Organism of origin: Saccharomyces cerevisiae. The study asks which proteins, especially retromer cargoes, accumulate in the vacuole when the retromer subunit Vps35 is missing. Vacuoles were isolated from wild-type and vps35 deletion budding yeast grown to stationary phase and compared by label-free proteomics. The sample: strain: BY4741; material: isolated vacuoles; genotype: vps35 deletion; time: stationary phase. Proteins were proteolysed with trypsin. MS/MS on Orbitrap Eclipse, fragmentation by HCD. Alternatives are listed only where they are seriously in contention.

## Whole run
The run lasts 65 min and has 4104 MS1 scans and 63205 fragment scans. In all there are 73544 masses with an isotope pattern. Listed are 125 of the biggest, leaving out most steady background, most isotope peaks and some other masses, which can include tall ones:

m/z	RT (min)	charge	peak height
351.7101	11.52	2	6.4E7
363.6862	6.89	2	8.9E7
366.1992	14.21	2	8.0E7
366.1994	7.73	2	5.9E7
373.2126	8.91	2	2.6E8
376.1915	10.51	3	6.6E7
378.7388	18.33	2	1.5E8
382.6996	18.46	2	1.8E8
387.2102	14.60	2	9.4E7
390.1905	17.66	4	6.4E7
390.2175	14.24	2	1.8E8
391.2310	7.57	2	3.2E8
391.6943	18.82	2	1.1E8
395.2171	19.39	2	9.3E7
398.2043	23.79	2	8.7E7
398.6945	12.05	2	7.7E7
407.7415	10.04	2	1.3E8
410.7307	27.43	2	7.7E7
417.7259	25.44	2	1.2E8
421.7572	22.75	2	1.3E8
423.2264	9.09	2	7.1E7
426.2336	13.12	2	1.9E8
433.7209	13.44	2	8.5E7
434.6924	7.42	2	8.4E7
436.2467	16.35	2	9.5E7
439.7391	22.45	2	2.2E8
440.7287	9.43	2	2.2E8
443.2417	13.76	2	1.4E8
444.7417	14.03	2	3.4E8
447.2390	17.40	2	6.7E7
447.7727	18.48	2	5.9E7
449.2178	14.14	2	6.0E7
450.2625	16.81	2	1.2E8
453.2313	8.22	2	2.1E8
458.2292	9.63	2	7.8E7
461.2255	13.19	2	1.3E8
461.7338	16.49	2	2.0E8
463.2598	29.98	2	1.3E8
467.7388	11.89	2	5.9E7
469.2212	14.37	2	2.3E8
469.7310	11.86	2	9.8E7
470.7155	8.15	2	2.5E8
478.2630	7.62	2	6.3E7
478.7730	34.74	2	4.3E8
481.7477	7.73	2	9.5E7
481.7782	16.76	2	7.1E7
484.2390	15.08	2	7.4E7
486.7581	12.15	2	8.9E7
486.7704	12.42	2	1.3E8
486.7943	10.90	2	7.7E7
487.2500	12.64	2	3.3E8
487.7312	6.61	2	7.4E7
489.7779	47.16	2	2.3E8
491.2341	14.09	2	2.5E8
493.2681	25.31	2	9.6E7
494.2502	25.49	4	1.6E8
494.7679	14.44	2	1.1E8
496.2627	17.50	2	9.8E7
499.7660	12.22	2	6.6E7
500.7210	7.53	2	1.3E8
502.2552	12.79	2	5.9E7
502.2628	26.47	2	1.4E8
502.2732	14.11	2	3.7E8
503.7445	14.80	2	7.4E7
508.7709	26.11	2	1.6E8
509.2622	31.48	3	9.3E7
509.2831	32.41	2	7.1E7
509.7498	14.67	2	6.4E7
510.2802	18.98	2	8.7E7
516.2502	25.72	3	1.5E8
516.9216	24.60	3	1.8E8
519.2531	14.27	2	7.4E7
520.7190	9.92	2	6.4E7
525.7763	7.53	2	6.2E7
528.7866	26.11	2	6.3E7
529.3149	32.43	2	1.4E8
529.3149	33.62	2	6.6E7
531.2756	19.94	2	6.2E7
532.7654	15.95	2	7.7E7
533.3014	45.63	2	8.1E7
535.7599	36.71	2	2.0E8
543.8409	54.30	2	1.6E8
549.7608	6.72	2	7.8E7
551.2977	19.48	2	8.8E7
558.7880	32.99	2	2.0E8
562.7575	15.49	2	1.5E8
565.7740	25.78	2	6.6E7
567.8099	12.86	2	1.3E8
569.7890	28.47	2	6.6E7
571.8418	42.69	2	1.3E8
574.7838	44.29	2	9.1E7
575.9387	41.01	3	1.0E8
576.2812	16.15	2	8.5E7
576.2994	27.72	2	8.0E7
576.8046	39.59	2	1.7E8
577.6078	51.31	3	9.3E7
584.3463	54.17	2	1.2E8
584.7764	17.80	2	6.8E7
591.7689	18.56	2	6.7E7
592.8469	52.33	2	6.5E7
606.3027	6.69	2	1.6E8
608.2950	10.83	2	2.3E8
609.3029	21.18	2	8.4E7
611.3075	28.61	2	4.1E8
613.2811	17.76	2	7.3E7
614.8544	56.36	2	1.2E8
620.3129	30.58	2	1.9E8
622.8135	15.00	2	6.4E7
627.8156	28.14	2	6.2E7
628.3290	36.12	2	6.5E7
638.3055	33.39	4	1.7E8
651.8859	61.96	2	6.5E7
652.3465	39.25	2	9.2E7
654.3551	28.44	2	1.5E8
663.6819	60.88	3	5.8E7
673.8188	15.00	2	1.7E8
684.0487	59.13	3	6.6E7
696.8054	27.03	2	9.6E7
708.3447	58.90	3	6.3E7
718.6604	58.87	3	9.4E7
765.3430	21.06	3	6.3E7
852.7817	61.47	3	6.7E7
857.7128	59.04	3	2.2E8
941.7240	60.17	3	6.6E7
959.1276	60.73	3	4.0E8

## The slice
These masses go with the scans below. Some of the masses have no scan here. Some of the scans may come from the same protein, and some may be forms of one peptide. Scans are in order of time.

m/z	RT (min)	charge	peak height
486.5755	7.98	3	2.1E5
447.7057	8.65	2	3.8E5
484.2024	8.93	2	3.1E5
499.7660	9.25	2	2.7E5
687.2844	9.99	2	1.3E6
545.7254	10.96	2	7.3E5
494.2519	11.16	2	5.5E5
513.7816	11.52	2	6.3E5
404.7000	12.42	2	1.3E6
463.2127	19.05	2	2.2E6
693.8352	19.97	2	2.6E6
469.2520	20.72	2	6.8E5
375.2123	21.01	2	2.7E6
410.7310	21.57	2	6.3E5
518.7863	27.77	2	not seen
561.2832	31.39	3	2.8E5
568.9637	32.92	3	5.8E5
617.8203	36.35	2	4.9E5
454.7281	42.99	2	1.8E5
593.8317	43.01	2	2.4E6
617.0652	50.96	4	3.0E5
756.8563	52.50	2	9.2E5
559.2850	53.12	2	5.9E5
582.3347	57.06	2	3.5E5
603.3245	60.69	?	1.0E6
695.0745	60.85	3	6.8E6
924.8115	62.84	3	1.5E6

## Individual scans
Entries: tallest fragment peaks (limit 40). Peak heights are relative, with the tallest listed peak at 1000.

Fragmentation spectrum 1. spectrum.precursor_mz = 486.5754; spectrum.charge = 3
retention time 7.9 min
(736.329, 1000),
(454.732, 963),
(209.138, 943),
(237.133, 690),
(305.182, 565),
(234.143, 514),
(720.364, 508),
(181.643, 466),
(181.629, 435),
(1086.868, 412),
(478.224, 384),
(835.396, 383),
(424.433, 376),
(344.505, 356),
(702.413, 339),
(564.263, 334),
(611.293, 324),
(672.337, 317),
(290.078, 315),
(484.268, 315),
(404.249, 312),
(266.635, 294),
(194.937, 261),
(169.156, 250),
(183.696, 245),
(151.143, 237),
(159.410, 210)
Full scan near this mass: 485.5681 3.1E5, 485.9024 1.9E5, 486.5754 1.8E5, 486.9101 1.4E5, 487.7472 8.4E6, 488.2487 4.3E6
Assignment: ASM(ox)ANHQANLVASK
Match probability: 0.90
Source protein: Regulator of V-ATPase in vacuolar membrane protein 2 (RAV2, Q03956)
Fragment matches:
y2	234.143
y3	305.182
y4	404.249
y9^2	484.268
y7	702.413

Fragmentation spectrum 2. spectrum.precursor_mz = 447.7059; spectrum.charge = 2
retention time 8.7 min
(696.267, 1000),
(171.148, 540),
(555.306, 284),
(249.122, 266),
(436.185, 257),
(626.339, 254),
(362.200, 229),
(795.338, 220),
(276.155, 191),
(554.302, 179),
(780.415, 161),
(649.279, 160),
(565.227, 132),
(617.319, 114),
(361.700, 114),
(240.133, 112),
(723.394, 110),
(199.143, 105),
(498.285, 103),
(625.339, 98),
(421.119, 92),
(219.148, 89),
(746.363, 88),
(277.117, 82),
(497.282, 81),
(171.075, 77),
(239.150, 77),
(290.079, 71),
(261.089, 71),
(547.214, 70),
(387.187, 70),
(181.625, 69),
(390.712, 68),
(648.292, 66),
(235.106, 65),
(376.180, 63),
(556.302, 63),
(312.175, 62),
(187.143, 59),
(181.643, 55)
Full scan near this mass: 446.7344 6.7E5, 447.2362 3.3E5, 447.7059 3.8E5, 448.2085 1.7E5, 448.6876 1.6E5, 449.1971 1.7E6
Assignment: VVMEC(cam)EK
Match probability: 0.99
Source protein: Regulator of V-ATPase in vacuolar membrane protein 2 (RAV2, Q03956)
Fragment matches:
a2	171.148
b2	199.143
int ME	261.089
y2	276.155
int EC(cam)	290.079
b3-H2O	312.175
int MEC(cam)	421.119
y3	436.185
y4-H2O	547.214
y4	565.227
y5	696.267
y6	795.338

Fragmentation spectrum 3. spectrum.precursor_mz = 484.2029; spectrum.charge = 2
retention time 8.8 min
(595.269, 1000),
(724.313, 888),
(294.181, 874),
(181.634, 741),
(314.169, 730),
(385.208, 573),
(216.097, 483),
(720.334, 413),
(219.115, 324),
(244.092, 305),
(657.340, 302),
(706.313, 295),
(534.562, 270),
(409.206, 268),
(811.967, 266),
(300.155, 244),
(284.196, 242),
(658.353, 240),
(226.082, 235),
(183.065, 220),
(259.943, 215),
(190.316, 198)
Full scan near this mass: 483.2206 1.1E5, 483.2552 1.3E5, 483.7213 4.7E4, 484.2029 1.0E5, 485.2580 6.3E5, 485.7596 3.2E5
Assignment: NEEGEDFK
Match probability: 0.99
Source protein: Asparagine--tRNA ligase, cytoplasmic (DED81, P38707)
Fragment matches:
a2	216.097
b2-H2O	226.082
b2	244.092
y2	294.181
y3	409.206
y5	595.269
y6	724.313

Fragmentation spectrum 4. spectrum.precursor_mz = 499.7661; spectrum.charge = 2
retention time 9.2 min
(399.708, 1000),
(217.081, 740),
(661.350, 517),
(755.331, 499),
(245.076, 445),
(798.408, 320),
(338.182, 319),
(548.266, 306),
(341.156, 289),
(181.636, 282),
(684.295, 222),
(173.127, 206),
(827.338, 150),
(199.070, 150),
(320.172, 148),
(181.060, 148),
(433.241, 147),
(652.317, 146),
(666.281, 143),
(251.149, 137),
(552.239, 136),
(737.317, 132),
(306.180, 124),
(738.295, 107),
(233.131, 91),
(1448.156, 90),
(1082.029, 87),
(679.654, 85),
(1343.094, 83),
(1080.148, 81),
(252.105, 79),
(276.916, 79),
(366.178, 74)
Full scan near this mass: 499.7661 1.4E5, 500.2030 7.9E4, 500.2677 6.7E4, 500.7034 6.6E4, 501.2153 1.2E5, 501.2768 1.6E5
Assignment: SLHLDSQAK
Match probability: 0.99
Source protein: 3'(2'),5'-bisphosphate nucleotidase (MET22, P32179)
Fragment matches:
a2	173.127
b3-H2O	320.172
b3	338.182
int HLD	366.178
y7^2	399.708
y4	433.241
y5	548.266
y6	661.350
y7	798.408

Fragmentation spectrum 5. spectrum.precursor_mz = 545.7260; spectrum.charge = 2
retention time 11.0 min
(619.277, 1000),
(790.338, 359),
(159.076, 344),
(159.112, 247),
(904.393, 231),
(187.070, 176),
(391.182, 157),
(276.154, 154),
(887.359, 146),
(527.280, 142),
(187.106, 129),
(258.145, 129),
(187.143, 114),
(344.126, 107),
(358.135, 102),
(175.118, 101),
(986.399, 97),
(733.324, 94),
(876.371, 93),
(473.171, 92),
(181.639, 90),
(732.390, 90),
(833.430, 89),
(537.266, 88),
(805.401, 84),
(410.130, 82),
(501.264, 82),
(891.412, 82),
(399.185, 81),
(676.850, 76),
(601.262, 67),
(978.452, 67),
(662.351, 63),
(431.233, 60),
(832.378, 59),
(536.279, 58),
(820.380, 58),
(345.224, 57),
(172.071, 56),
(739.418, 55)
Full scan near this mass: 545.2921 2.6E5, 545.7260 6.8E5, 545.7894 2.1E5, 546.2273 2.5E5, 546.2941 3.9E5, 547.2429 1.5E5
Assignment: DANGNPMDEK
Match probability: 0.99
Source protein: Alpha-1,3-mannosyltransferase MNN1 (MNN1, P39106)
Fragment matches:
a2	159.076
int NG	172.071
b2	187.070
y2-H2O	258.145
y2	276.154
int PMD	344.126
b4	358.135
y3	391.182
int PMDE	473.171
y5-H2O	601.262
y5	619.277
y6	733.324
y7	790.338
y8-NH3	887.359
y8	904.393

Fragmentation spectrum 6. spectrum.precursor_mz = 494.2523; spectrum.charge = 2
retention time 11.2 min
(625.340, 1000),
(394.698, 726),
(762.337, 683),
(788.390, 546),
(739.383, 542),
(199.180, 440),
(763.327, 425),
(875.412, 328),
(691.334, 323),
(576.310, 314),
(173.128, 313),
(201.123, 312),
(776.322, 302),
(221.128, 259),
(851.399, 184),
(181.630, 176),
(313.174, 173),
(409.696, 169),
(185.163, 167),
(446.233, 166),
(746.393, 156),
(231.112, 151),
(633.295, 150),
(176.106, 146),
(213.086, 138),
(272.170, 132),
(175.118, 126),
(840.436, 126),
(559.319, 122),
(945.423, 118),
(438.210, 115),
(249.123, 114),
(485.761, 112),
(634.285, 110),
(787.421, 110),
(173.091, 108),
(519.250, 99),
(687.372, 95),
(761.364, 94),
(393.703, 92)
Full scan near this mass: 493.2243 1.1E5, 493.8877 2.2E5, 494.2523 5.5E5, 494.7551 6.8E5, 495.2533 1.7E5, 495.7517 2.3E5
Assignment: FTNPQQPR
Match probability: 0.99
Source protein: Glycolytic genes transcriptional activator GCR1 (GCR1, P07261)
Fragment matches:
y1	175.118
a2	221.128
b2-H2O	231.112
b2	249.123
y2	272.170
y5^2	313.174
y5	625.340
y6	739.383
y7	840.436

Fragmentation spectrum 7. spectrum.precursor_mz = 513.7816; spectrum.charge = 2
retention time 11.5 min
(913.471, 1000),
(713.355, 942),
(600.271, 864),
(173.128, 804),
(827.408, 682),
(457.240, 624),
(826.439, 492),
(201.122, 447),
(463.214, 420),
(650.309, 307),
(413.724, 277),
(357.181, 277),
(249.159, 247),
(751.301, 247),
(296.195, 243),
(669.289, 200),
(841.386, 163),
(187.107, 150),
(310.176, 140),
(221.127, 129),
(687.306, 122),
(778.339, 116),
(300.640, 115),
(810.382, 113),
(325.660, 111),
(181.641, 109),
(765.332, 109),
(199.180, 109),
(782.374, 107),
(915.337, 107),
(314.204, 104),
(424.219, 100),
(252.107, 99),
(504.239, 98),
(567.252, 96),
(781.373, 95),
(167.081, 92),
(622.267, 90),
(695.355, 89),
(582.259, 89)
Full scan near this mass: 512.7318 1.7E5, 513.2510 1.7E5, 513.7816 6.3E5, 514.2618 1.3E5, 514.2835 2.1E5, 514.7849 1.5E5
Assignment: ISIIHNSDK
Match probability: 0.99
Source protein: Apoptosis-inducing factor 1 (AIF1, P52923)
Fragment matches:
a2	173.128
b2	201.122
int HN	252.107
b3-H2O	296.195
y5^2	300.640
b3	314.204
y6^2	357.181
y7^2	413.724
y8^2	457.240
y4	463.214
y5-H2O	582.259
y5	600.271
y6	713.355
y7	826.439
y8	913.471

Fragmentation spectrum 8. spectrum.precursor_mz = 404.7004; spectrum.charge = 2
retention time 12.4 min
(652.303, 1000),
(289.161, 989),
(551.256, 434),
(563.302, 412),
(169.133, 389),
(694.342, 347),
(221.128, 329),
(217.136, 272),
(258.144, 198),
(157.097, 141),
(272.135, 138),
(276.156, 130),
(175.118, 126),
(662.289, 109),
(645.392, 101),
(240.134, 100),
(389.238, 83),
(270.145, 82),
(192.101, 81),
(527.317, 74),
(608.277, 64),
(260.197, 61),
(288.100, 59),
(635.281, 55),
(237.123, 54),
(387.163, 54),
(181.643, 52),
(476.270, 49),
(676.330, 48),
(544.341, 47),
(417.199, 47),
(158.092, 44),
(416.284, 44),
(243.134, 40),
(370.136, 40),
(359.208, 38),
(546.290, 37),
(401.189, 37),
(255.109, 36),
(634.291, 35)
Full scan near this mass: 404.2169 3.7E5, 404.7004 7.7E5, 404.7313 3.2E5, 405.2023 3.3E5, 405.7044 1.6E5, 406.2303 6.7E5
Assignment: GVTFDNR
Match probability: 0.90
Source protein: Regulator of V-ATPase in vacuolar membrane protein 2 (RAV2, Q03956)
Fragment matches:
b2	157.097
y1-NH3	158.092
y1	175.118
b3-H2O	240.134
b3	258.144
y2-NH3	272.135
y2	289.161
y3-NH3	387.163
y4	551.256
y5-NH3	635.281
y5	652.303
Looks chimeric with: IMSSIEK (2+, m/z 404.22): y2 276.156, y3 389.238, y4 476.270, y5 563.302, y6 694.342

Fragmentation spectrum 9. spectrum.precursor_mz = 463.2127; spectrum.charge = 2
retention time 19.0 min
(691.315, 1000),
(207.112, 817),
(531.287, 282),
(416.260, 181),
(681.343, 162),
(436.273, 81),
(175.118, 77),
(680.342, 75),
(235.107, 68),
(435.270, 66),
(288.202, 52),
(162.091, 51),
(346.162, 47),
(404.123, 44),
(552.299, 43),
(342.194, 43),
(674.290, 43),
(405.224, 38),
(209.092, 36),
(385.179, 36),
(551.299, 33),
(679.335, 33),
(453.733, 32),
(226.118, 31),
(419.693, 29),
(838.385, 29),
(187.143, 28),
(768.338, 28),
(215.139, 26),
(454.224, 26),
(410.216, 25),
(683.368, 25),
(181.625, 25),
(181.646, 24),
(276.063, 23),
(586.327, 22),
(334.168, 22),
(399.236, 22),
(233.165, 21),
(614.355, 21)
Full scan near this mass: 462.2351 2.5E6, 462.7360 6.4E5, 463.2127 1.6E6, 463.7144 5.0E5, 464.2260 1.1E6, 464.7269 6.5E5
Assignment: SFC(cam)DQIR
Match probability: 0.99
Source protein: Regulator of V-ATPase in vacuolar membrane protein 2 (RAV2, Q03956)
Fragment matches:
y1	175.118
a2	207.112
b2	235.107
int C(cam)D	276.063
y2	288.202
y5^2	346.162
y3-NH3	399.236
int C(cam)DQ	404.123
y3	416.260
y6^2	419.693
y4	531.287
y5-NH3	674.290
y5	691.315
y6	838.385

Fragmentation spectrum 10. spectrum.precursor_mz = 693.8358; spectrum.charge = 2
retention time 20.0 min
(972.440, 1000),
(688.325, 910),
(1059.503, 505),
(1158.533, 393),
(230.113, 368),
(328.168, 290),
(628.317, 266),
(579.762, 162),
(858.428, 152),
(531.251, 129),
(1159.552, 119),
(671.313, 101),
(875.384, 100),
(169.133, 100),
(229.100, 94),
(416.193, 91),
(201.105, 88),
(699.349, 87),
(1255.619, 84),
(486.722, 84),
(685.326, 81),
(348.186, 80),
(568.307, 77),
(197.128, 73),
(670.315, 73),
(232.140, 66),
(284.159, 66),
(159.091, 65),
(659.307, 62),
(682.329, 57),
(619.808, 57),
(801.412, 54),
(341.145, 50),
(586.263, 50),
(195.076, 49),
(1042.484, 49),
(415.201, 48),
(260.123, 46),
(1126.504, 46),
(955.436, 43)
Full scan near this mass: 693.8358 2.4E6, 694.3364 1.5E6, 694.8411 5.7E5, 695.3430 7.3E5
Assignment: MPVSNGIPNESNK
Match probability: 0.99
Source protein: Regulator of V-ATPase in vacuolar membrane protein 2 (RAV2, Q03956)
Fragment matches:
int PV-CO	169.133
int PV	197.128
a2	201.105
b2	229.100
int PVS	284.159
b3	328.168
int PNE	341.145
y3	348.186
b4	415.201
int PVSNGI	568.307
b6	586.263
y12-NH3^2	619.808
y12^2	628.317
y6-H2O	670.315
b7-NH3	682.329
parent-NH3^2	685.326
y6	688.325
b7	699.349
y7	801.412
y8	858.428
y9-NH3	955.436
y10-NH3	1042.484
y10	1059.503
y12	1255.619

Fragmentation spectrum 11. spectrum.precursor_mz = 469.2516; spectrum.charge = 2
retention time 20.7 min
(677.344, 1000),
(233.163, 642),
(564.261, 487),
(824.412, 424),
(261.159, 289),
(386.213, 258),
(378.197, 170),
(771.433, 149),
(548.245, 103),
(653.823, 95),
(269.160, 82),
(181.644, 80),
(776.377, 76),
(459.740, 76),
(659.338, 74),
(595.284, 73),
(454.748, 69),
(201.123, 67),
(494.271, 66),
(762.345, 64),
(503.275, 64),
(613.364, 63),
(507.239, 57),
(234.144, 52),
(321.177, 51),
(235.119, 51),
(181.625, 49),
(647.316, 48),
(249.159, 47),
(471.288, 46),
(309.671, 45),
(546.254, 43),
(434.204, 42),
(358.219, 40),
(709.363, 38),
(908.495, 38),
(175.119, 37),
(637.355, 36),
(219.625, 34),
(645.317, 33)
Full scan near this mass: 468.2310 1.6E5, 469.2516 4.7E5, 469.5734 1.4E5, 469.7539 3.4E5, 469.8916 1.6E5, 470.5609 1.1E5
Assignment: IFLGEGSSK
Match probability: 0.99
Source protein: Apoptosis-inducing factor 1 (AIF1, P52923)
Fragment matches:
a2	233.163
y2	234.144
b2	261.159
y3	321.177
y4	378.197
y5	507.239
y6-H2O	546.254
y6	564.261
y7-H2O	659.338
y7	677.344
y8	824.412

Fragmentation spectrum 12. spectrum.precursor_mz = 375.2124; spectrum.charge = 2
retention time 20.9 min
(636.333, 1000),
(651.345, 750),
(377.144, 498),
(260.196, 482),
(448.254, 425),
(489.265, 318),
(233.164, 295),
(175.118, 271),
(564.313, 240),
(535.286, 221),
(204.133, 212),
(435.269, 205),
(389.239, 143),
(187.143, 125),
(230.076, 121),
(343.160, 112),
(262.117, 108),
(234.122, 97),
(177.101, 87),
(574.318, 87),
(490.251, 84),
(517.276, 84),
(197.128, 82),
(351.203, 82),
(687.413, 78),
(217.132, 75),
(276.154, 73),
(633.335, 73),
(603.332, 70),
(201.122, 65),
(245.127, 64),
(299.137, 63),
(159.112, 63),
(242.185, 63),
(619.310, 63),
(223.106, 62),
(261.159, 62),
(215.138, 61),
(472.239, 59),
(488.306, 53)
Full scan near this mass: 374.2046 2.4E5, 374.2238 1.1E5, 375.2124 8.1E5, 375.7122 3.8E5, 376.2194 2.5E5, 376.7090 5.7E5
Assignment: ITSPFGK
Match probability: 0.98
Source protein: Alpha-1,3-mannosyltransferase MNN1 (MNN1, P39106)
Fragment matches:
a2	187.143
b2-H2O	197.128
y2	204.133
b2	215.138
y3	351.203
y4	448.254
y5-H2O	517.276
y5	535.286
y6-NH3	619.310
y6	636.333

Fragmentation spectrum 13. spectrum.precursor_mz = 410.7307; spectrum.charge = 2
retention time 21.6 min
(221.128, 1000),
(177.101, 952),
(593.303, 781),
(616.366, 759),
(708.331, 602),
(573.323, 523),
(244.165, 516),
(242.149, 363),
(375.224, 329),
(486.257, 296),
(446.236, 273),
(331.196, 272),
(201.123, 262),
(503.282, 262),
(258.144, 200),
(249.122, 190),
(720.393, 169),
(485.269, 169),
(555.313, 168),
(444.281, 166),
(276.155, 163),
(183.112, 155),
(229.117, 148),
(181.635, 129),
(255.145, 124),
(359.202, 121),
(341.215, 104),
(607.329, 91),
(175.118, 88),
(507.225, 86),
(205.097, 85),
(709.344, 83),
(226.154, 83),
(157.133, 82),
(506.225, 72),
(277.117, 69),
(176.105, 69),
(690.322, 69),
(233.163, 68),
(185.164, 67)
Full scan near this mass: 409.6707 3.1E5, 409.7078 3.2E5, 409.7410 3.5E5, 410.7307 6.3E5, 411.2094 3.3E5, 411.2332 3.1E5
Assignment: GFIQVEK
Match probability: 0.95
Source protein: Apoptosis-inducing factor 1 (AIF1, P52923)
Fragment matches:
a2	177.101
b2	205.097
y2-H2O	258.144
y2	276.155
int IQV	341.215
y3	375.224
b4	446.236
y4-H2O	485.269
y4-NH3	486.257
y4	503.282
y5	616.366

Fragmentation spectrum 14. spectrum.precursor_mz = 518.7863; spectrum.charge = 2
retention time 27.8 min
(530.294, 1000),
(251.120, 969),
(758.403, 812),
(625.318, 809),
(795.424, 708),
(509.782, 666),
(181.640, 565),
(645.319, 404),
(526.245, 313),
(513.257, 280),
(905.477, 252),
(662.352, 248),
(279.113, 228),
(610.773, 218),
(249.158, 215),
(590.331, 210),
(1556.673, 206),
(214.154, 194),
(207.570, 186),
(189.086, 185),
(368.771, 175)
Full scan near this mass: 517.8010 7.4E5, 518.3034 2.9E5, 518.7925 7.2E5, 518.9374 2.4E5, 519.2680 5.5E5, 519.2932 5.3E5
Assignment: QLGIVESYK
Match probability: 0.85
Source protein: T-complex protein 1 subunit beta (CCT2, P39076)
Fragment matches:
a2	214.154
parent-H2O^2	509.782
y4	526.245
y5	625.318
y7	795.424
Looks chimeric with: MFIDPNATK (2+, m/z 518.76): y5 530.294, y6 645.319, y7 758.403, y8 905.477

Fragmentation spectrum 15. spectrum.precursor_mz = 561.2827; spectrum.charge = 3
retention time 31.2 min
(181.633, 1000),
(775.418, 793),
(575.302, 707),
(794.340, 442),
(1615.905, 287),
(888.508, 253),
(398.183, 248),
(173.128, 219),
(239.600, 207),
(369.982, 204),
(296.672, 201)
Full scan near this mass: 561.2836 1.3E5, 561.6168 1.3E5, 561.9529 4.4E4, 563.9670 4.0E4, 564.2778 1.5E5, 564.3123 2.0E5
Assignment: APHNSGTELSLDELAK
Match probability: 0.60
Source protein: Acireductone dioxygenase (ADI1, Q03677), if the peptide is right
Fragment matches:
y5	575.302
y7	775.418
b8	794.340
y8	888.508

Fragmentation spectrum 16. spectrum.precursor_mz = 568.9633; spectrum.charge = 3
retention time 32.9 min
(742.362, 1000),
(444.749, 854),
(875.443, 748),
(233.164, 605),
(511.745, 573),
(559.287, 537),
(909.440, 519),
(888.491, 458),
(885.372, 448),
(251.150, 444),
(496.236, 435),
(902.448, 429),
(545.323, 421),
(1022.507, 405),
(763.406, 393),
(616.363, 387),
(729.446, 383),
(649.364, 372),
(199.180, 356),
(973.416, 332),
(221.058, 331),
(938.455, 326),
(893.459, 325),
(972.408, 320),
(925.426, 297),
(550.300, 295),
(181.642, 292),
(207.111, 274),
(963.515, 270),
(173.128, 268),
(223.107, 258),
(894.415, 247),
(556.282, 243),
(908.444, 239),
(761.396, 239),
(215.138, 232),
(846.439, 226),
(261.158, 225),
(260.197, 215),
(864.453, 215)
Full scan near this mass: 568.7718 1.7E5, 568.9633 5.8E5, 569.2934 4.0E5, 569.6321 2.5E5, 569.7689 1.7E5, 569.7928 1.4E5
Assignment: LHIDAVNTVWSHANK
Match probability: 0.99
Source protein: Alpha-1,3-mannosyltransferase MNN1 (MNN1, P39106)
Fragment matches:
b2	251.150
y2	261.158
b5	550.300
y5	556.282
b6	649.364
y6	742.362
b7	763.406
b8-H2O	846.439
b8	864.453
b9	963.515

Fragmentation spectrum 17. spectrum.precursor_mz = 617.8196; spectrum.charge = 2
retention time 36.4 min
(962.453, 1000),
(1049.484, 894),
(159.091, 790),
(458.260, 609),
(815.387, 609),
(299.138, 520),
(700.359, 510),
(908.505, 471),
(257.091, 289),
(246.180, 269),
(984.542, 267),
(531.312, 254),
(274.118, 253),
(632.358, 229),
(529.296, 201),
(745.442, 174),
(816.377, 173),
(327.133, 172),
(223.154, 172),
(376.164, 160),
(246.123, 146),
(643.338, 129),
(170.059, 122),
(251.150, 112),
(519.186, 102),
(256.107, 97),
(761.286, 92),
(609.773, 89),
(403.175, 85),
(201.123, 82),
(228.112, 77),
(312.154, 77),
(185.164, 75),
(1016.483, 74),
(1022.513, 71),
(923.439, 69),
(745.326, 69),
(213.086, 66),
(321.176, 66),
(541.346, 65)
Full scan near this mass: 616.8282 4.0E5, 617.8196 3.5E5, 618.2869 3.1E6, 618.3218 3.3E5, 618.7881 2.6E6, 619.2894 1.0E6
Assignment: YYYITPISSK
Match probability: 0.99
Source protein: Alpha-1,3-mannosyltransferase MNN1 (MNN1, P39106)
Fragment matches:
a2	299.138
y3	321.176
b2	327.133
y5	531.312
y6	632.358
y7	745.442
y8	908.505
Looks chimeric with: WSFDGNAPDVK (2+, m/z 618.29): y2 246.180, b2 274.118, y4 458.260, y5 529.296, y6 643.338, y7 700.359, y8 815.387, y9 962.453, y10 1049.484

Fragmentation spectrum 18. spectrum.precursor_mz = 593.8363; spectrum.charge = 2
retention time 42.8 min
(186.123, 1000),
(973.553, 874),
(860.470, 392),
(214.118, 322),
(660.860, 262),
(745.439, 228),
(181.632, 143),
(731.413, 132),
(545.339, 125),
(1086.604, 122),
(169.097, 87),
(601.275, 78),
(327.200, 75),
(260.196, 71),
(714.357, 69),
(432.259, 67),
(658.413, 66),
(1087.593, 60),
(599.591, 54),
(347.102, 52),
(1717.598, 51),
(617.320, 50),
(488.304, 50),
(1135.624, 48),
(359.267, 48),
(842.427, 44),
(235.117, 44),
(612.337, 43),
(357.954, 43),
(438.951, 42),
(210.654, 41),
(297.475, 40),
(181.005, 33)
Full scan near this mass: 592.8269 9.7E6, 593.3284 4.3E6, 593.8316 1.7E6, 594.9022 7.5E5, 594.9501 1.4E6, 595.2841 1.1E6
Assignment: NVLDSGIEVIK
Match probability: 0.99
Source protein: Apoptosis-inducing factor 1 (AIF1, P52923)
Fragment matches:
a2	186.123
b2	214.118
y2	260.196
b3	327.200
y3	359.267
y4	488.304
y6	658.413
y7	745.439
y8	860.470
y9	973.553

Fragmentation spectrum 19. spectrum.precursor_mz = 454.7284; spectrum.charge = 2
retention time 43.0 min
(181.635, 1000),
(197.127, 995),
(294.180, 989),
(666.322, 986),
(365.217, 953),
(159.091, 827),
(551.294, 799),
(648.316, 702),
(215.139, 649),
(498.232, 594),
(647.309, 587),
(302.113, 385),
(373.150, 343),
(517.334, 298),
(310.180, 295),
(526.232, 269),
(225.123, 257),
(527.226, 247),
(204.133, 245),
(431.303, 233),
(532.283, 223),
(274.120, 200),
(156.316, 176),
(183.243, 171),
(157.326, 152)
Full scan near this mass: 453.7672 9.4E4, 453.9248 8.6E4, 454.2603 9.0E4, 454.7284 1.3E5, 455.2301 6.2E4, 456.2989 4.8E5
Assignment: ELDWAFK
Match probability: 0.98
Source protein: Uroporphyrinogen decarboxylase (HEM12, P32347)
Fragment matches:
imm W	159.091
a2	215.139
b2-H2O	225.123
int DW-CO	274.120
y2	294.180
int DW	302.113
y3	365.217
int DWA	373.150
b4-H2O	526.232
y4	551.294
y5-H2O	648.316
y5	666.322

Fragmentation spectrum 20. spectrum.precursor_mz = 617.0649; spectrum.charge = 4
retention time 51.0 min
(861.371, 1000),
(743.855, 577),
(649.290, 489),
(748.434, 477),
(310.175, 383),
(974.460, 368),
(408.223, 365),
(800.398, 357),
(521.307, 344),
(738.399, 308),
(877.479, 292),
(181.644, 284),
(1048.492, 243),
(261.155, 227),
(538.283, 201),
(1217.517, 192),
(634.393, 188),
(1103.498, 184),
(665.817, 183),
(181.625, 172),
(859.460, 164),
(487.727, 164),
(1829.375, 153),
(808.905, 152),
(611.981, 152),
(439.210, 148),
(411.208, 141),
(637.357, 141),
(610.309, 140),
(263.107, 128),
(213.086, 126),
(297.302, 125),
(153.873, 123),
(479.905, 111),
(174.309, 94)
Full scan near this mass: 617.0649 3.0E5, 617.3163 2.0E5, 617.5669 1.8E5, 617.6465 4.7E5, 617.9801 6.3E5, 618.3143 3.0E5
Assignment: GPHFPEPLRNPEDLQTVLDYK
Match probability: 0.90
Source protein: Uroporphyrinogen decarboxylase (HEM12, P32347)
Fragment matches:
y2	310.175
b4	439.210
y4	538.283
b16^3	610.309
y5	637.357
y6	738.399
b13^2	743.855
b14^2	800.398

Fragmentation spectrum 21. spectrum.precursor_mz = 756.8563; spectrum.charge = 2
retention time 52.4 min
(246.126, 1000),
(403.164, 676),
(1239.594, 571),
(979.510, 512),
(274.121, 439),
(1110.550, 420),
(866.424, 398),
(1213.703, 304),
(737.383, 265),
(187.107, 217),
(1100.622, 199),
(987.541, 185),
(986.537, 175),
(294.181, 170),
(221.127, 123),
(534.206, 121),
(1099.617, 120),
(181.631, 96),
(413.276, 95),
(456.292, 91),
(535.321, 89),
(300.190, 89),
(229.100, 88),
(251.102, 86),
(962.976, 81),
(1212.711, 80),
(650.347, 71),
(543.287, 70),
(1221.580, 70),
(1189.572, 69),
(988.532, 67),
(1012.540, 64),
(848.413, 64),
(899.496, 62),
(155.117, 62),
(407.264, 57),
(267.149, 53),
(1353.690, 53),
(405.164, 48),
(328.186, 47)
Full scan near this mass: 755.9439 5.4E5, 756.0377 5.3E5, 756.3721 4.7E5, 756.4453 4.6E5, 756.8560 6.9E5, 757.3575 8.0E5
Assignment: C(cam)LEMLESDQIFK
Match probability: 0.99
Source protein: Regulator of V-ATPase in vacuolar membrane protein 2 (RAV2, Q03956)
Fragment matches:
a2	246.126
b2	274.121
y2	294.181
b3	403.164
y3	407.264
b4	534.206
y4	535.321
y5	650.347
y6	737.383
y7-H2O	848.413
y7	866.424
y8	979.510
y9	1110.550
y10-H2O	1221.580
y10	1239.594

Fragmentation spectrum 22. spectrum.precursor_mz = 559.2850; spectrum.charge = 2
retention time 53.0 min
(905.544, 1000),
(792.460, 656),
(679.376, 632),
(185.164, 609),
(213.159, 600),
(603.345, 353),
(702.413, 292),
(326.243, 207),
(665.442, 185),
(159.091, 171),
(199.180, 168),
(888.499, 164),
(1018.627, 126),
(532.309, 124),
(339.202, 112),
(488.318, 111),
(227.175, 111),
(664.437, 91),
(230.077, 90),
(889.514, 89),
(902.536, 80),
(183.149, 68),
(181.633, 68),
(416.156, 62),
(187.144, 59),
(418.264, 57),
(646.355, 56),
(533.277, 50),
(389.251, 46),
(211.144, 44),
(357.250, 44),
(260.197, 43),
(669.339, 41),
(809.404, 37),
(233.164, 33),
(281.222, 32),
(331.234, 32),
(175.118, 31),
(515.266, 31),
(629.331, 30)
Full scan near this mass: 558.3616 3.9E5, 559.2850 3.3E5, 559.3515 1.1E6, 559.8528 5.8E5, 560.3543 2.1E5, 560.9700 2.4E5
Assignment: DNWVDVLTR
Match probability: 0.99
Source protein: Apoptosis-inducing factor 1 (AIF1, P52923)
Fragment matches:
imm W	159.091
y1	175.118
b2	230.077
y3	389.251
b3	416.156
y4	488.318
y5	603.345
y6	702.413
y7	888.499
Looks chimeric with: VLLLFNSAIK (2+, m/z 559.35): b2 213.159, y2 260.197, b3 326.243, y3 331.234, y4 418.264, y5 532.309, y6 679.376, y7 792.460, y8 905.544, y9 1018.627

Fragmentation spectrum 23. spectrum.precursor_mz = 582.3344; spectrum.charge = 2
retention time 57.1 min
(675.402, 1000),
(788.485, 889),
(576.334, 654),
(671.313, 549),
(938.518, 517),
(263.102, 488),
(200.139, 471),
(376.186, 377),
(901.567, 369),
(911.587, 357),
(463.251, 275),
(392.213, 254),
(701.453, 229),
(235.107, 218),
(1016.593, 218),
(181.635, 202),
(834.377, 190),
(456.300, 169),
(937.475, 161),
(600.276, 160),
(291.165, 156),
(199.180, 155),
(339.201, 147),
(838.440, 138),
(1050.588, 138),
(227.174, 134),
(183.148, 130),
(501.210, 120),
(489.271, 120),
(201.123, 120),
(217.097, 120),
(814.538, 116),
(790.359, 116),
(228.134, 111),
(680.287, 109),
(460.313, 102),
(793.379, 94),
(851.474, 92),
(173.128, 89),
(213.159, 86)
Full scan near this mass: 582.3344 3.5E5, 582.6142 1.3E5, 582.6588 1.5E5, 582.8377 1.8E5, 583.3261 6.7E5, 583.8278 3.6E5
Assignment: FDILVLATGSK
Match probability: 0.99
Source protein: Apoptosis-inducing factor 1 (AIF1, P52923)
Fragment matches:
int IL-CO	199.180
int LV	213.159
int IL	227.174
a2	235.107
b2	263.102
y3	291.165
b3	376.186
y4	392.213
y5	463.251
b4	489.271
y6	576.334
y7	675.402
y8	788.485
y9	901.567
y10	1016.593

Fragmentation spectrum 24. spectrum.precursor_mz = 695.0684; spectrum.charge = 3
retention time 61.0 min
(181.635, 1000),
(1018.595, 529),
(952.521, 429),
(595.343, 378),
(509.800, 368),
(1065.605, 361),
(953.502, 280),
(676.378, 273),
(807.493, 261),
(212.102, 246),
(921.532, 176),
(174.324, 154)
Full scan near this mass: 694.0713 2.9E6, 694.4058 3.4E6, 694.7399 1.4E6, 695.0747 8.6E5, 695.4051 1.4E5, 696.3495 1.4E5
Assignment: YLSQHPLLLPNIVTFISK
Match probability: 0.90
Source protein: Glycolytic genes transcriptional activator GCR1 (GCR1, P07261)
Fragment matches:
int PN	212.102
y9^2	509.800
y5	595.343
y7	807.493
y8	921.532
b8	952.521
y9	1018.595
b9	1065.605

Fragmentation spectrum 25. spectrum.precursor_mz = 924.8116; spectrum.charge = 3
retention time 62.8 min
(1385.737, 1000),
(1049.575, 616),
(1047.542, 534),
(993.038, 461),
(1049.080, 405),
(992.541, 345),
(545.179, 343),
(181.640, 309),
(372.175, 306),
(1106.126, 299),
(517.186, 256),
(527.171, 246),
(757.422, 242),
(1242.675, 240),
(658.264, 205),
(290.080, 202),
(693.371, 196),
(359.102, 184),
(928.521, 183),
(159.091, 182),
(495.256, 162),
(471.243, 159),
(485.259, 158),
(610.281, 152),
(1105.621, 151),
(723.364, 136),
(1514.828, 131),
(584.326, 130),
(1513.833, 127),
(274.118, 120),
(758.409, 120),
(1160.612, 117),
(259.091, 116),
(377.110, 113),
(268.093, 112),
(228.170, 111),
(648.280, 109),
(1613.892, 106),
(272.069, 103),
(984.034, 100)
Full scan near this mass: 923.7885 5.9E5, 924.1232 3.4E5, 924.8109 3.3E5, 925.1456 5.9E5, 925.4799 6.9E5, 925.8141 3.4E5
Assignment: EC(cam)SWLIEEIVKPQLPNIIDNFSK
Match probability: 0.99
Source protein: Regulator of V-ATPase in vacuolar membrane protein 2 (RAV2, Q03956)
Fragment matches:
imm W	159.091
int VK	228.170
int EE	259.091
b2-H2O	272.069
int SW	274.118
b2	290.080
b3-H2O	359.102
int IEE	372.175
b3	377.110
int EEIV	471.243
int LIEE	485.259
y4	495.256
b4-H2O	545.179
y5	610.281
b5-H2O	658.264
y12^2	693.371
y6	723.364
y13^2	757.422
y17^2	992.541
y17^2+i	993.038
y9	1047.542
y18^2	1049.080
y18^2+i	1049.575
y19^2	1105.621
y19^2+i	1106.126
y12	1385.737
y13	1513.833
y13+i	1514.828

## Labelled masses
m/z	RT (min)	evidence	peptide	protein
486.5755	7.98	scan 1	ASM(ox)ANHQANLVASK	RAV2
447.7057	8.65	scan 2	VVMEC(cam)EK	RAV2
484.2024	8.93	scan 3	NEEGEDFK	DED81
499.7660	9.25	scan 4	SLHLDSQAK	MET22
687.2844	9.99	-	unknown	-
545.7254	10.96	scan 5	DANGNPMDEK	MNN1
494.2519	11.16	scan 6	FTNPQQPR	GCR1
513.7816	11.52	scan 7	ISIIHNSDK	AIF1
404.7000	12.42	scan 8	GVTFDNR	RAV2
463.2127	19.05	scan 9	SFC(cam)DQIR	RAV2
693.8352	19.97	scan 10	MPVSNGIPNESNK	RAV2
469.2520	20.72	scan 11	IFLGEGSSK	AIF1
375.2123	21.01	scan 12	ITSPFGK	MNN1
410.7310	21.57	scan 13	GFIQVEK	AIF1
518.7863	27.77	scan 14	QLGIVESYK	CCT2
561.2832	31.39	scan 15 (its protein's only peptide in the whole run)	APHNSGTELSLDELAK (uncertain)	ADI1, if the peptide is right (rests on one peptide)
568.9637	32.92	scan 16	LHIDAVNTVWSHANK	MNN1
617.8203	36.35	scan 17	YYYITPISSK	MNN1
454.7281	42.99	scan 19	ELDWAFK	HEM12
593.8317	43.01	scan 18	NVLDSGIEVIK	AIF1
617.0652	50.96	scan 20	GPHFPEPLRNPEDLQTVLDYK	HEM12
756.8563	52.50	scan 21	C(cam)LEMLESDQIFK	RAV2
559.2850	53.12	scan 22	DNWVDVLTR	AIF1
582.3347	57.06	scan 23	FDILVLATGSK	AIF1
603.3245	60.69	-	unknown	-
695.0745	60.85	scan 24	YLSQHPLLLPNIVTFISK	GCR1
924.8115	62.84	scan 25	EC(cam)SWLIEEIVKPQLPNIIDNFSK	RAV2

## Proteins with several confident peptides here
- Scans 1, 2, 8, 9, 10, 21 and 25: 7 peptides of Regulator of V-ATPase in vacuolar membrane protein 2 (RAV2, Q03956). These scans cover residues 26-73, 239-245, 297-310 and 332-345 of its 351 residues.
- Scans 5, 12, 16 and 17: 4 peptides of Alpha-1,3-mannosyltransferase MNN1 (MNN1, P39106). These scans cover residues 159-168, 267-273, 661-670 and 726-740 of its 762 residues.
- Scans 6 and 24: 2 peptides of Glycolytic genes transcriptional activator GCR1 (GCR1, P07261). These scans cover residues 192-209 and 708-715 of its 785 residues.
- Scans 7, 11, 13, 18, 22 and 23: 6 peptides of Apoptosis-inducing factor 1 (AIF1, P52923). These scans cover residues 67-77, 98-108, 171-179, 222-230, 260-266 and 296-304 of its 378 residues.
- Scans 19 and 20: 2 peptides of Uroporphyrinogen decarboxylase (HEM12, P32347). These scans cover residues 100-120 and 126-132 of its 362 residues.